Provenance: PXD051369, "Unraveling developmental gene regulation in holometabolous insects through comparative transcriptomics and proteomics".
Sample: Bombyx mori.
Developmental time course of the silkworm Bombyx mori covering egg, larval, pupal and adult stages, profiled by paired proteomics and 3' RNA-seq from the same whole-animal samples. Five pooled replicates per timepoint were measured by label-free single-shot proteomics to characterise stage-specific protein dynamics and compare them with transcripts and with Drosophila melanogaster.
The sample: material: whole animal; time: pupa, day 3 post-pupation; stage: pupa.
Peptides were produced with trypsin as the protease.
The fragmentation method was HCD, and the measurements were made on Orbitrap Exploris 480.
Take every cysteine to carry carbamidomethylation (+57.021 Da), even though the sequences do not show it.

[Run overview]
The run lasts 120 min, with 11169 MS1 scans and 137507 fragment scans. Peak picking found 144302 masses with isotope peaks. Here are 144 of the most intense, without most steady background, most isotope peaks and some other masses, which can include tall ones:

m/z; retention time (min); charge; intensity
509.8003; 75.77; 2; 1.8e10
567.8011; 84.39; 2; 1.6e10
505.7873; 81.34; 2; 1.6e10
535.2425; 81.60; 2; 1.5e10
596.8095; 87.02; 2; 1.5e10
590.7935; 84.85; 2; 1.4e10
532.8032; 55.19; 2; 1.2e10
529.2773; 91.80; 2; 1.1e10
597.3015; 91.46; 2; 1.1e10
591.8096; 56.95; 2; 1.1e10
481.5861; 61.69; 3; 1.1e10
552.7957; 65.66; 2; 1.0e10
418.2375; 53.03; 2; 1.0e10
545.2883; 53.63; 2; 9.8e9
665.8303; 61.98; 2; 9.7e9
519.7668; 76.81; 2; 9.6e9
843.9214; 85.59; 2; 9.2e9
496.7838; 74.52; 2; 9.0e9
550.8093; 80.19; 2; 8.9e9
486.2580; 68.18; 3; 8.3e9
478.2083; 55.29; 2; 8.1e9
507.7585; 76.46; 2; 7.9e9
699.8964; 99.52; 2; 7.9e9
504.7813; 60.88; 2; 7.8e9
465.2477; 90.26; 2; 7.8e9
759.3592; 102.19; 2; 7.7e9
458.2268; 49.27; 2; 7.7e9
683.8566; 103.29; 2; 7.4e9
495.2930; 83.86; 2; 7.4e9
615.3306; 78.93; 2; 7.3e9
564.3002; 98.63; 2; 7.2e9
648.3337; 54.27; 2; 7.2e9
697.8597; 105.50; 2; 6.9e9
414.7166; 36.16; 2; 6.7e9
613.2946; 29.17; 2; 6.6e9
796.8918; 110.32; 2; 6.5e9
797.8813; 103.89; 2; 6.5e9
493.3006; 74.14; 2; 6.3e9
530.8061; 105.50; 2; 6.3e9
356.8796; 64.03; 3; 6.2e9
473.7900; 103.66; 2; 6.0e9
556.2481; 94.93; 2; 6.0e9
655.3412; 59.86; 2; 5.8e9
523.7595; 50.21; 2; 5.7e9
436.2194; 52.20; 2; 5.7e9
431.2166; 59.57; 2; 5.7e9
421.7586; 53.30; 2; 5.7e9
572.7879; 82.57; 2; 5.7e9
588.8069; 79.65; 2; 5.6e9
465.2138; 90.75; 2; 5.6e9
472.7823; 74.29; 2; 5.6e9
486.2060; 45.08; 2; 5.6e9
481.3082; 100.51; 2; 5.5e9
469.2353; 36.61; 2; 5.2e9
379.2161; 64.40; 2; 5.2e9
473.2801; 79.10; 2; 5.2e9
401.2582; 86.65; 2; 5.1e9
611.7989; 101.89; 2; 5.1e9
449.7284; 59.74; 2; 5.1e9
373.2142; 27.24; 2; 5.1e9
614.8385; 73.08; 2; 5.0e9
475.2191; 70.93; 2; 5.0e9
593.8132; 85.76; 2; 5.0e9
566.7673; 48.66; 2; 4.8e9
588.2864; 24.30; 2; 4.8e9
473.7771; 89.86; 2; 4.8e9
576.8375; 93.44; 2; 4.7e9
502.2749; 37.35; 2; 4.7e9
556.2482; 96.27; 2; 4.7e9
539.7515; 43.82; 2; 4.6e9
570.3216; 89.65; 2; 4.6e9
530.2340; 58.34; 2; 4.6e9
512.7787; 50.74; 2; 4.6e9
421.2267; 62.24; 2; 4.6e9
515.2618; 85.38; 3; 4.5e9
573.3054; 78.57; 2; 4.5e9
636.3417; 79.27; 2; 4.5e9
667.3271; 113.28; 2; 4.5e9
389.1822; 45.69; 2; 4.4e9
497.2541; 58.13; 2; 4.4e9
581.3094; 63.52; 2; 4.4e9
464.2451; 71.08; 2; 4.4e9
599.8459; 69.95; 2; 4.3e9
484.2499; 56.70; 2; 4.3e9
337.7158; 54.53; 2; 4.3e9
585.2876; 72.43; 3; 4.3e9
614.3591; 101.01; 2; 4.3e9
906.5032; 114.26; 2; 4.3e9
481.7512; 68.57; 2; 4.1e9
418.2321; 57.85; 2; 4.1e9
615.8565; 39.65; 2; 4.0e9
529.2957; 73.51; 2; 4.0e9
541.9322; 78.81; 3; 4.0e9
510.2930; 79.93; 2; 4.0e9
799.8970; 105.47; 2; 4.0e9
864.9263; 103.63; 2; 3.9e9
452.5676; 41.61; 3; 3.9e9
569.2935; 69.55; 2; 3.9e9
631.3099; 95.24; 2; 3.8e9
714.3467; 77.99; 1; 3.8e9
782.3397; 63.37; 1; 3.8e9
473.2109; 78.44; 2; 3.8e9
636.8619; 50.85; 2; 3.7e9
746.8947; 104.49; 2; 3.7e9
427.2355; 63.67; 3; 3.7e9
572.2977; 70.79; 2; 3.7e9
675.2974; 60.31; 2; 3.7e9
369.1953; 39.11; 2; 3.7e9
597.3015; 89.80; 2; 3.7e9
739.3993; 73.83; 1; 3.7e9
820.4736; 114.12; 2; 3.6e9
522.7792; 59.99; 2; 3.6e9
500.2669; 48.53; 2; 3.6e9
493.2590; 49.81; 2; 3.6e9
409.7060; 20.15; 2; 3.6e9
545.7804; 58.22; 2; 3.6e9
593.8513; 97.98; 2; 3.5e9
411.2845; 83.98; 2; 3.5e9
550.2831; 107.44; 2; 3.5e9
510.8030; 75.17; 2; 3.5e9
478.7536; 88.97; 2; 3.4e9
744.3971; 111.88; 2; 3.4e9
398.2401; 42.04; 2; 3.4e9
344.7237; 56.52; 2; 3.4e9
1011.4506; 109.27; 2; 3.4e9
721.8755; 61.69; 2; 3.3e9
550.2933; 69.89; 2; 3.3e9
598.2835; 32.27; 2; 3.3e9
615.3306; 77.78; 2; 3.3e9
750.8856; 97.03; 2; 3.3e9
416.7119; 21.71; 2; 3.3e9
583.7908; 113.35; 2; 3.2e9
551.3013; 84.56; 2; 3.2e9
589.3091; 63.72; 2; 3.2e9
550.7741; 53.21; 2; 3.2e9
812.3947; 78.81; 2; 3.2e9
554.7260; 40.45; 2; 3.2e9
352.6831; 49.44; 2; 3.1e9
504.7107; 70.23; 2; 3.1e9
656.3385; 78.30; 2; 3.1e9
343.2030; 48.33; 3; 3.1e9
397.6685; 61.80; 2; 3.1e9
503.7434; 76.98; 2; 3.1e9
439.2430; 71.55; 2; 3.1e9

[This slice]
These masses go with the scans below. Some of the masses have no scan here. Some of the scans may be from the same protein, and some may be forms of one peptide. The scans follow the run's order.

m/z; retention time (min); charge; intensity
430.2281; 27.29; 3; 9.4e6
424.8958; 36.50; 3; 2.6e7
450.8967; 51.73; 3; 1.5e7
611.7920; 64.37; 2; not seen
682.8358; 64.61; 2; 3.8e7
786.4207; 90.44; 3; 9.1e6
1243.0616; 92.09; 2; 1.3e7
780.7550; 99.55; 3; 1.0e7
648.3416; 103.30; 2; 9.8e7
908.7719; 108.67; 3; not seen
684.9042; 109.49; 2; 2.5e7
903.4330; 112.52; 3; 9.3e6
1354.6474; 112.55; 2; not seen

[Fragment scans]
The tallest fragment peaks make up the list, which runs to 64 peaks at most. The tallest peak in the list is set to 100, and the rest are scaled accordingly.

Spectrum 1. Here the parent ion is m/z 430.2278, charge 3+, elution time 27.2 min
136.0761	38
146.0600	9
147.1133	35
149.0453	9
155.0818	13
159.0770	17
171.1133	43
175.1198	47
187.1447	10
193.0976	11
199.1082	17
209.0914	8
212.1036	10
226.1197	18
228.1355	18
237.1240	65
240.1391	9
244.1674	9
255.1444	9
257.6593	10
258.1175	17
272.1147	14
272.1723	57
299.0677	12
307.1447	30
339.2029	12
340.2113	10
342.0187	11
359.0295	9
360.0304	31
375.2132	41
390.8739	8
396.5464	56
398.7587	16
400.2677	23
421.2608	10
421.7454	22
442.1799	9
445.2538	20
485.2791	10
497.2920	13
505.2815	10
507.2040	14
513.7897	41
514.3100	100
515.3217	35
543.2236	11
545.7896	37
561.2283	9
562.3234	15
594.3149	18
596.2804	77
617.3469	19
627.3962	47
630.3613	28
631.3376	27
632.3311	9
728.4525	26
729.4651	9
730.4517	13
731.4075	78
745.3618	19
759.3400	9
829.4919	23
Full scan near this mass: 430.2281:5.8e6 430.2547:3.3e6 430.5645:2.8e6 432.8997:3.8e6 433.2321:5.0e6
Marked peaks: 171.1133 [a2], 175.1198 [y1], 199.1082 [b2], 212.1036 [int(PGG)], 228.1355 [a3], 255.1444 [y2-NH3], 257.6593 [y4(2+)], 272.1723 [y2], 396.5464 [y11(3+)], 400.2677 [y3], 442.1799 [b5-H2O], 513.7897 [y10-CH4SO(2+)], 514.3100 [y4], 543.2236 [b6-H2O], 545.7896 [y10(2+)], 594.3149 [y11(2+)], 627.3962 [y5], 829.4919 [y7]
Proposed peptide: TPGGM[Oxidation]TTLNKPR (almost certain)

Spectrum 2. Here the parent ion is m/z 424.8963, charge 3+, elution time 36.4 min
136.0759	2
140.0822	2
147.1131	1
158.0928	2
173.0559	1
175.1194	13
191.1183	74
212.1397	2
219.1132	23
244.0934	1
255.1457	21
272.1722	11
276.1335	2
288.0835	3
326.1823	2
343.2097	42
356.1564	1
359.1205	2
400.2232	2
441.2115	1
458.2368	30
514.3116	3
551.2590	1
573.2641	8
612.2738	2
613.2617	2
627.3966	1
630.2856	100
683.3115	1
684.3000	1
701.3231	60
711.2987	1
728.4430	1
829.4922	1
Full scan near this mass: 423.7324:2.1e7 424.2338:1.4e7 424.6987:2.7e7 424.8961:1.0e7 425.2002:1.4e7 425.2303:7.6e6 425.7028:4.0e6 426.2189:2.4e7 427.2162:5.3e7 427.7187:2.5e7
Relative to scan 1, the neutral mass is about 15.99 Da lighter. The peaks in common include scan 1's y1, y2, y4, y5 and y7.
Marked peaks: 158.0928 [y1-NH3], 175.1194 [y1], 255.1457 [y2-NH3], 272.1722 [y2], 514.3116 [y4], 627.3966 [y5], 728.4430 [y6], 829.4922 [y7]
Proposed peptide: TPGGMTTLNKPR (highly likely)

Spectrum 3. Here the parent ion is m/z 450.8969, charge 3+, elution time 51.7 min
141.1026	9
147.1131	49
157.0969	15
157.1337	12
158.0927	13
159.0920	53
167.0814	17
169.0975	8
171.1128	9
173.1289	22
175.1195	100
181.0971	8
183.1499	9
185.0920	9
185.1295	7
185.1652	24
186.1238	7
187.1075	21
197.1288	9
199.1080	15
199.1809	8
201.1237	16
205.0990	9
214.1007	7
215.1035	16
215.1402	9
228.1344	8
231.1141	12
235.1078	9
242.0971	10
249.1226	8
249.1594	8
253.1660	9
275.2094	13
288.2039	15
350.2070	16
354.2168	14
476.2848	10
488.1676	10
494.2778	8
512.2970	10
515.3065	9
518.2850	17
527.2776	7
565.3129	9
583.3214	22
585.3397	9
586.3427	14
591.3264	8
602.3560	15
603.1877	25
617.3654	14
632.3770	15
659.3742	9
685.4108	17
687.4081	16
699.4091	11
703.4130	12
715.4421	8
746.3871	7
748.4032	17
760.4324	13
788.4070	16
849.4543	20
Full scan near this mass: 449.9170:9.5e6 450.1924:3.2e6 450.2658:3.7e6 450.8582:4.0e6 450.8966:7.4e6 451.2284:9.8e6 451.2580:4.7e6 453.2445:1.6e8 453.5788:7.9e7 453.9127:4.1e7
Marked peaks: 147.1131 [y1], 159.0920 [imm W], 173.1289 [a2], 187.1075 [y3-NH3(2+)], 201.1237 [b2], 275.2094 [y2], 518.2850 [y4], 617.3654 [y5], 748.4032 [y6], 849.4543 [y7]
Proposed peptide: ISDWTMVQDKK (almost certain)

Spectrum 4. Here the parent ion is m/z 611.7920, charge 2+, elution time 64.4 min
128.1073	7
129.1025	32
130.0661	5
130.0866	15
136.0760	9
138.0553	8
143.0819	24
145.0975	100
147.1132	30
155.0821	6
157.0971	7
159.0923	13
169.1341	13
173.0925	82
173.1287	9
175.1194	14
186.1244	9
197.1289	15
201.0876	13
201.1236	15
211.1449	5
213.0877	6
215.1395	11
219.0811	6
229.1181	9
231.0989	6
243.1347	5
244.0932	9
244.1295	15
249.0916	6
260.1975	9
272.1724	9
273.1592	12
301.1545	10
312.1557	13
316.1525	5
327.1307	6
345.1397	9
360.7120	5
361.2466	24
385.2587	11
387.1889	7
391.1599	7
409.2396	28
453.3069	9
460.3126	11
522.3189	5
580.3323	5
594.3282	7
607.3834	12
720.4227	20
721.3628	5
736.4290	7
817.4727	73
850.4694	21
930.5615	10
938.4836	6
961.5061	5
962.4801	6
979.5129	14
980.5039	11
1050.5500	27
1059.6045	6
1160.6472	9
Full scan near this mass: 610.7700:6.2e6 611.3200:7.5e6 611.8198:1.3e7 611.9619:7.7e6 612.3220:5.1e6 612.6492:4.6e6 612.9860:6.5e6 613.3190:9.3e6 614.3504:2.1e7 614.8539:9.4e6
Relative to scan 3, this peptide measures about 128.10 Da lighter. Shared peaks include scan 3's b2 and y1. Shifted by that mass: that scan's y7 to 721.3628 (y6 here).
Marked peaks: 129.1025 [y1-H2O], 130.0866 [y1-NH3], 147.1132 [y1], 159.0923 [imm W], 173.1287 [a2], 201.1236 [b2], 244.1295 [y2-H2O], 316.1525 [b3], 721.3628 [y6]
Proposed peptide: ISDWTMVQDK (highly likely)
Apparently also in the isolation window: AASDIAM[Oxidation]TELPPTHPIR (3+, m/z 612.65): 143.0819 [b2], 175.1194 [y1], 345.1397 [b4], 385.2587 [y3], 817.4727 [y7], 1160.6472 [y10]

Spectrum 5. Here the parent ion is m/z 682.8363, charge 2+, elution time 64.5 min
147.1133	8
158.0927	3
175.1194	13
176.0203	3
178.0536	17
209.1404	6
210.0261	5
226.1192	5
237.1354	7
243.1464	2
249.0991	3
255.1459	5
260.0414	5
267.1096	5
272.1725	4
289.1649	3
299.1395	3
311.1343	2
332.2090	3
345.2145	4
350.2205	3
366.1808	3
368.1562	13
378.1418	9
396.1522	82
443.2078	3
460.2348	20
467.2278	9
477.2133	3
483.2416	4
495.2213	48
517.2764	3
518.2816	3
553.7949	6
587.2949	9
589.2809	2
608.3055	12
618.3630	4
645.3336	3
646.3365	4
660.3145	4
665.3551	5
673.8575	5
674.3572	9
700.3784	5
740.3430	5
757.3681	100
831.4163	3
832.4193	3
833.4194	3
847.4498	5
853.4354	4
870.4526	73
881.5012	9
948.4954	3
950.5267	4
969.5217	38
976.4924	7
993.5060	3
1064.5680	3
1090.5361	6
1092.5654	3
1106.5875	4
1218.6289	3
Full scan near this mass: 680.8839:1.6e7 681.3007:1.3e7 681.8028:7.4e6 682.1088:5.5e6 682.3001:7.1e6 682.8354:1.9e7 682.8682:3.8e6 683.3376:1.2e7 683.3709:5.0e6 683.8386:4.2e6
Marked peaks: 158.0927 [y1-NH3], 175.1194 [y1], 209.1404 [int(HV-CO)], 237.1354 [int(HV)], 249.0991 [int(EH-H2O)], 267.1096 [int(EH)], 350.2205 [int(HVL)], 366.1808 [int(EHV)], 368.1562 [a3], 378.1418 [b3-H2O], 396.1522 [b3], 443.2078 [y4-NH3], 460.2348 [y4], 467.2278 [a4], 477.2133 [b4-H2O], 495.2213 [b4], 553.7949 [y10(2+)], 589.2809 [y5], 608.3055 [b5], 660.3145 [y6], 740.3430 [y7-NH3], 757.3681 [y7], 870.4526 [y8], 969.5217 [y9], 1106.5875 [y10]
Proposed peptide: [Acetyl]-SEHVLPAEGPMR (highly likely)
Apparently also in the isolation window: RAPFDLFENKK (2+, m/z 682.87): 147.1133 [y1], 587.2949 [b5], 700.3784 [b6], 847.4498 [b7], 976.4924 [b8], 1090.5361 [b9], 1218.6289 [b10]

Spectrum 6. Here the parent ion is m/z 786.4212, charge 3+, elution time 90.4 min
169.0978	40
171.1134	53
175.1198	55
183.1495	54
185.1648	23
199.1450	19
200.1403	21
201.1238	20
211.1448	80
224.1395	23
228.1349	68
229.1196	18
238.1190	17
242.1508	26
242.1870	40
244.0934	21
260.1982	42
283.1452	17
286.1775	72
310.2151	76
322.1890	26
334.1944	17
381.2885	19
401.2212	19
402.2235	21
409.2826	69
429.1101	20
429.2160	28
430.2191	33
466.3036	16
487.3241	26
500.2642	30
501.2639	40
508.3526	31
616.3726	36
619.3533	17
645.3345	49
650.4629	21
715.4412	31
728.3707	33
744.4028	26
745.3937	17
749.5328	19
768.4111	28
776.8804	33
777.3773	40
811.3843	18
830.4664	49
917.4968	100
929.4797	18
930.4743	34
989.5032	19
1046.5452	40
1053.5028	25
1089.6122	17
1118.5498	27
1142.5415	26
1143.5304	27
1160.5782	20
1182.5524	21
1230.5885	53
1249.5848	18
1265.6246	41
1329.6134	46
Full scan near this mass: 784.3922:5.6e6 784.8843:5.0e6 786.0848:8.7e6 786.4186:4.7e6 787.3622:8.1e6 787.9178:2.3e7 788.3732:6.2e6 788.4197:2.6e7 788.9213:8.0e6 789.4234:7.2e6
Marked peaks: 242.1870 [b2], 260.1982 [y2], 310.2151 [int(PLV)], 409.2826 [int(PLVV)], 487.3241 [y4], 508.3526 [int(PLVVV)], 616.3726 [y5], 650.4629 [b6], 715.4412 [y6], 749.5328 [b7], 830.4664 [y7], 917.4968 [y8], 1046.5452 [y9], 1160.5782 [y10]
Proposed peptide: IKPLVVVADM[Oxidation]NNESDVENIIK selected as M+1 (almost certain)

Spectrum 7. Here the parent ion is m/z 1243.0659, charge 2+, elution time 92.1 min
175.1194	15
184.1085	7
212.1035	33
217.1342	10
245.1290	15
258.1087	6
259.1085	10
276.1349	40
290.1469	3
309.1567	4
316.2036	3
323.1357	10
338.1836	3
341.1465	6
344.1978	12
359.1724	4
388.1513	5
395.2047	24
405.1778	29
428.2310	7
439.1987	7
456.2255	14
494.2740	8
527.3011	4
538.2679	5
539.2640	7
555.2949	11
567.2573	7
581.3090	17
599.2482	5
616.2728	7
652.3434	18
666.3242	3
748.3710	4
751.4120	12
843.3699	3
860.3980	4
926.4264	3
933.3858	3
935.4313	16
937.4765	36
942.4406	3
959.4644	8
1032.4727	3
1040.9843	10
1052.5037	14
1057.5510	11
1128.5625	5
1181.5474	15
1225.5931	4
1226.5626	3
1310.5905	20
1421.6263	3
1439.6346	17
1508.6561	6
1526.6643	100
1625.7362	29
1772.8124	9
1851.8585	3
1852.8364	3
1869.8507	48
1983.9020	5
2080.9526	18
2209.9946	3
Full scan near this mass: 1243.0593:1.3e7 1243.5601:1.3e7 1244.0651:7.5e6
Marked peaks: 175.1194 [y1], 184.1085 [int(PN-CO)], 212.1035 [int(PN)], 217.1342 [int(PF-CO)], 245.1290 [int(PF)], 258.1087 [int(QE)], 259.1085 [b2-NH3], 276.1349 [b2], 309.1567 [int(PNP)], 323.1357 [int(EPN-H2O)], 338.1836 [y2], 341.1465 [int(EPN)], 344.1978 [int(PFV)], 359.1724 [int(NPF)], 388.1513 [b3-NH3], 395.2047 [y3], 405.1778 [b3], 456.2255 [int(PNPF)], 494.2740 [y4], 555.2949 [int(PNPFV)], 581.3090 [y5], 599.2482 [b5-NH3], 616.2728 [b5], 652.3434 [y6], 751.4120 [y7], 843.3699 [b7-NH3], 860.3980 [b7], 926.4264 [y17-H2O(2+)], 935.4313 [y17(2+)], 937.4765 [y9], 942.4406 [b8-NH3], 959.4644 [b8], 1032.4727 [y19-NH3(2+)], 1040.9843 [y19(2+)], 1052.5037 [y10], 1181.5474 [y11], 1310.5905 [y12], 1421.6263 [y13-H2O], 1439.6346 [y13], 1508.6561 [y14-H2O], 1526.6643 [y14], 1625.7362 [y15], 1772.8124 [y16], 1851.8585 [y17-H2O], 1852.8364 [y17-NH3], 1869.8507 [y17], 1983.9020 [y18], 2080.9526 [y19], 2209.9946 [y20]
Proposed peptide: FQEPNPFVSEQ[Deamidated]EDGEVASVGYR (almost certain)

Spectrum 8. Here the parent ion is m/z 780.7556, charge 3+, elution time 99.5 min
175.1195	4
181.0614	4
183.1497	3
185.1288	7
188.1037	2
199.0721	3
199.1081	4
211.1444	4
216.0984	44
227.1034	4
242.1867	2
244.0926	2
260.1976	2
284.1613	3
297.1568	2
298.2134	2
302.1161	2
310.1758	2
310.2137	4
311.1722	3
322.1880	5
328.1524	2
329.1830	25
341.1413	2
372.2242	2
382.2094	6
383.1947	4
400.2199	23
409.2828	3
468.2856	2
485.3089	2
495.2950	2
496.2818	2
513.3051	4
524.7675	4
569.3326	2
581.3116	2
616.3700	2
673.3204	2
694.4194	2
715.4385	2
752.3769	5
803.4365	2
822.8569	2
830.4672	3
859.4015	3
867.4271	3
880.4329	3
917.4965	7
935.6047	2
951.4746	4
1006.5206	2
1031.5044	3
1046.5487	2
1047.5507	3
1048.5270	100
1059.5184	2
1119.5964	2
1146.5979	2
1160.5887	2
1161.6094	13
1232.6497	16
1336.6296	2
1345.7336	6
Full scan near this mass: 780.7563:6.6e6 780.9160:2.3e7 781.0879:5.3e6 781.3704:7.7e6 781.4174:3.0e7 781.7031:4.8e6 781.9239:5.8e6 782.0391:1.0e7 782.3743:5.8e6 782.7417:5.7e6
Marked peaks: 242.1867 [b2], 260.1976 [y2], 616.3700 [y5], 715.4385 [y6], 830.4672 [y7], 917.4965 [y8], 935.6047 [b9], 1046.5487 [y9], 1047.5507 [y9 M+1], 1160.5887 [y10]
Proposed peptide: IKPLVVVADMNNESDVENIIK (highly likely)
Apparently also in the isolation window: SQIALPAQGMIEFR (2+, m/z 780.92): 175.1195 [y1], 216.0984 [b2], 322.1880 [y2], 329.1830 [b3], 400.2199 [b4], 513.3051 [b5], 752.3769 [y6], 951.4746 [y8], 1048.5270 [y9], 1161.6094 [y10], 1232.6497 [y11], 1345.7336 [y12]

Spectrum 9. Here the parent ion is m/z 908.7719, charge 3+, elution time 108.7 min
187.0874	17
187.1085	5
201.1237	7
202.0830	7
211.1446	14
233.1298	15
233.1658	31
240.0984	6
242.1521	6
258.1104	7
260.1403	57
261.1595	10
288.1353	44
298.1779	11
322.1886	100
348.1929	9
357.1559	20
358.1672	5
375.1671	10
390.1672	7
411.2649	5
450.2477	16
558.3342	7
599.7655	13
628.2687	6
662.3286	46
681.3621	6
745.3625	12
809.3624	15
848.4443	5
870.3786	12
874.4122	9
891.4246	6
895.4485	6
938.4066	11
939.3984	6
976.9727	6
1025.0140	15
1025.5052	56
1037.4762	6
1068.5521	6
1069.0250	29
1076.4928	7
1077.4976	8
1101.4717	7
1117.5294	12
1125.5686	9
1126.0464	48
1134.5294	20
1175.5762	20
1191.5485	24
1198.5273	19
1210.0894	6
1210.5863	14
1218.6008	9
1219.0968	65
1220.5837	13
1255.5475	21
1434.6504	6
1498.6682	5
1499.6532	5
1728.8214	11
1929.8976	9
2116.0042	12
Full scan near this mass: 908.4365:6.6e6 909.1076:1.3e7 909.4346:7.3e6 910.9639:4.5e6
Marked peaks: 233.1658 [a2], 261.1595 [b2], 298.1779 [int(ISP)], 322.1886 [y2], 348.1929 [b3], 390.1672 [int(PYE)], 411.2649 [int(ISPI)], 450.2477 [y3], 558.3342 [b5], 599.7655 [y9(2+)], 662.3286 [y5], 681.3621 [int(PIIQDN)], 745.3625 [y6-CH4SO], 809.3624 [y6], 874.4122 [y7-CH4SO], 938.4066 [y7], 1037.4762 [y8-CH4SO], 1101.4717 [y8], 1134.5294 [y9-CH4SO], 1191.5485 [y10-CH4SO], 1198.5273 [y9], 1255.5475 [y10], 1434.6504 [y12-CH4SO]
Proposed peptide: FISPIIQDNPTGWGPYEM[Oxidation]PDQFR (highly likely)

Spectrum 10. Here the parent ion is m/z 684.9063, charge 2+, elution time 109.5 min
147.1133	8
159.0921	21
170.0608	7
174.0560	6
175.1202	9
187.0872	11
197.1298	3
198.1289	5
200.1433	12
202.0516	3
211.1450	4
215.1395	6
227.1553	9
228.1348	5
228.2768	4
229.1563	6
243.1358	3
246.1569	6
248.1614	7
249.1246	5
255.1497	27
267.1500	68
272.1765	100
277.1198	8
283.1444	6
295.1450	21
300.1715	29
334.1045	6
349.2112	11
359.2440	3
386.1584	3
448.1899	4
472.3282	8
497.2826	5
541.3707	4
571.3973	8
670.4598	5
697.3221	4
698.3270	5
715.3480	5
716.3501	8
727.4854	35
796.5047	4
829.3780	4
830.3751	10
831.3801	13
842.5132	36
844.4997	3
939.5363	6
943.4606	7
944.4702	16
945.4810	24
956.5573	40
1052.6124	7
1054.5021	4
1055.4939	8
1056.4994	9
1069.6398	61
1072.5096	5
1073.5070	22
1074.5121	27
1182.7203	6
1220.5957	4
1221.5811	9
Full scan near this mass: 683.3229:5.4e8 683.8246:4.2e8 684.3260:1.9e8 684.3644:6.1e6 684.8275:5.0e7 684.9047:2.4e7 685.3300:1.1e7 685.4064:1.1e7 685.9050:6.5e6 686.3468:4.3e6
Marked peaks: 159.0921 [imm W], 175.1202 [y1], 228.1348 [int(LN)], 246.1569 [y2], 272.1765 [a2], 300.1715 [b2], 359.2440 [y3], 472.3282 [y4], 571.3973 [y5], 670.4598 [y6], 727.4854 [y7], 842.5132 [y8], 939.5363 [y9-NH3], 956.5573 [y9], 1052.6124 [y10-NH3], 1069.6398 [y10], 1182.7203 [y11]
Proposed peptide: WILNN[Deamidated]GVVLIAR (almost certain)

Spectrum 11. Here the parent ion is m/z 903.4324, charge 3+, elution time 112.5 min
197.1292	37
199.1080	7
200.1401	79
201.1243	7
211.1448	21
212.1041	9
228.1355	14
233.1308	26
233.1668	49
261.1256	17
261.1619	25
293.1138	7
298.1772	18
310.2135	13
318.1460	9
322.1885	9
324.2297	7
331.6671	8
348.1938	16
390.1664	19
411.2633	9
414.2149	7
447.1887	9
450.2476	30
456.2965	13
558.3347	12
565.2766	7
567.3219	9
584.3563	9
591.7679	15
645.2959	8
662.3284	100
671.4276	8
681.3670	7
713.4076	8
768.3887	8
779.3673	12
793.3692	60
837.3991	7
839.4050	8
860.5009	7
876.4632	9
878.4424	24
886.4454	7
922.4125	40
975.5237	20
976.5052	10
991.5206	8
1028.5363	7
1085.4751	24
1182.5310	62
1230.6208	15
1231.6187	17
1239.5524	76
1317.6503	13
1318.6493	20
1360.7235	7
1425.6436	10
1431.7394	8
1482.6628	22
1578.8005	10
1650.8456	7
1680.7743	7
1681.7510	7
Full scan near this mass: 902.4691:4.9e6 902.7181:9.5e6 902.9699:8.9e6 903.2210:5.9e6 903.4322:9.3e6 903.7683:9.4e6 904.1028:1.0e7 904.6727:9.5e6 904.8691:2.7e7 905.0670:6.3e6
Relative to scan 9, the neutral mass is about 16.02 Da lighter. Shared peaks include that scan's b2, b3, b5, y2, y3 and y5. Moved by the same mass, divided by the ion's charge: scan 9's y8 to 1085.4751, y9 to 1182.5310, y9(2+) to 591.7679, y10 to 1239.5524.
Marked peaks: 199.1080 [int(PT)], 201.1243 [int(IS)], 211.1448 [int(PI)], 212.1041 [int(NP)], 233.1308 [int(PY-CO)], 233.1668 [a2], 261.1256 [int(PY)], 261.1619 [b2], 293.1138 [int(YE)], 298.1772 [int(ISP)], 318.1460 [int(GPY)], 322.1885 [y2], 324.2297 [int(PII)], 331.6671 [y5(2+)], 348.1938 [b3], 390.1664 [int(PYE)], 411.2633 [int(ISPI)], 447.1887 [int(GPYE)], 450.2476 [y3], 558.3347 [b5], 565.2766 [y4], 591.7679 [y9(2+)], 645.2959 [y5-NH3], 662.3284 [y5], 793.3692 [y6], 922.4125 [y7], 1028.5363 [b9], 1085.4751 [y8], 1182.5310 [y9], 1239.5524 [y10], 1425.6436 [y11], 1482.6628 [y12]
Proposed peptide: FISPIIQDNPTGWGPYEMPDQFR (almost certain)

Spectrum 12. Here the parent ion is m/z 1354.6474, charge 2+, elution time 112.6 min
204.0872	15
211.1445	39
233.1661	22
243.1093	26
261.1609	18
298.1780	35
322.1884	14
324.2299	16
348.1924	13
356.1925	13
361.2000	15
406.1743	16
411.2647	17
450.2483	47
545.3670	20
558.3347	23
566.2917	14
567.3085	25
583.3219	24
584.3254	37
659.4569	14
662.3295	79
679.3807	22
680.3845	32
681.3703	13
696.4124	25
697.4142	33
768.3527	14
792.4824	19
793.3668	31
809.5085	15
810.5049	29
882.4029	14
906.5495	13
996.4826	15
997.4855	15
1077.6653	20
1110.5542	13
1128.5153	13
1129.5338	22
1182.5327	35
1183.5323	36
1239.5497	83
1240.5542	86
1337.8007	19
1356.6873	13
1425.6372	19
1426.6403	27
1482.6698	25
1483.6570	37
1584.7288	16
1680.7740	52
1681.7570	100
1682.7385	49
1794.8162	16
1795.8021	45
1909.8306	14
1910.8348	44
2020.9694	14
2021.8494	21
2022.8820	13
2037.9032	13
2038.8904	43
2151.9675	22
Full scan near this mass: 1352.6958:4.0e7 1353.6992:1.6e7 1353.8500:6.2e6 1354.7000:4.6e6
The same neutral mass as scan 11, in a different charge state and at about the same time. The peaks in common include scan 11's y2, y3, y5, y6, y9, y10, y11 and y12.
Marked peaks: 233.1661 [a2], 261.1609 [b2], 298.1780 [int(ISP)], 322.1884 [y2], 324.2299 [int(PII)], 348.1924 [b3], 411.2647 [int(ISPI)], 450.2483 [y3], 558.3347 [b5], 662.3295 [y5], 793.3668 [y6], 1182.5327 [y9], 1183.5323 [y9 M+1], 1239.5497 [y10], 1240.5542 [y10 M+1], 1425.6372 [y11], 1426.6403 [y11 M+1], 1482.6698 [y12], 1680.7740 [y14], 1794.8162 [y15], 1909.8306 [y16], 2037.9032 [y17]
Proposed peptide: FISPIIQDNPTGWGPYEMPDQFR (almost certain)

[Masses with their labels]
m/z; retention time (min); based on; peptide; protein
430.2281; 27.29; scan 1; TPGGM[Oxidation]TTLNKPR; eIF3-S7
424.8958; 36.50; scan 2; TPGGMTTLNKPR; eIF3-S7
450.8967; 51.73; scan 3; ISDWTMVQDKK; eIF3-S7
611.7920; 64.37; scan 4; ISDWTMVQDK; eIF3-S7
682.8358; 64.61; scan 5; [Acetyl]-SEHVLPAEGPMR; eIF3-S7
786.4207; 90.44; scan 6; IKPLVVVADM[Oxidation]NNESDVENIIK selected as M+1; Short-chain dehydrogenease/reductase 2 (Q2F651)
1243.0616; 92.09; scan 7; FQEPNPFVSEQ[Deamidated]EDGEVASVGYR; eIF3-S7
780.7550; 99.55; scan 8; IKPLVVVADMNNESDVENIIK; Short-chain dehydrogenease/reductase 2 (Q2F651)
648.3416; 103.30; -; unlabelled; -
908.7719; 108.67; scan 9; FISPIIQDNPTGWGPYEM[Oxidation]PDQFR; eIF3-S7
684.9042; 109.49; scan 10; WILNN[Deamidated]GVVLIAR; eIF3-S7
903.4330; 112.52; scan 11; FISPIIQDNPTGWGPYEMPDQFR; eIF3-S7
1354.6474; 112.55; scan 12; FISPIIQDNPTGWGPYEMPDQFR; eIF3-S7

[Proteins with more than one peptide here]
- Scans 1, 2, 3, 4, 5, 7, 9, 10, 11 and 12: 7 peptides of Eukaryotic translation initiation factor 3 subunit D (eIF3-S7, Q0ZB77). These scans cover residues 2-36, 52-62, 121-132, 331-352 and 356-367 of its 549 residues.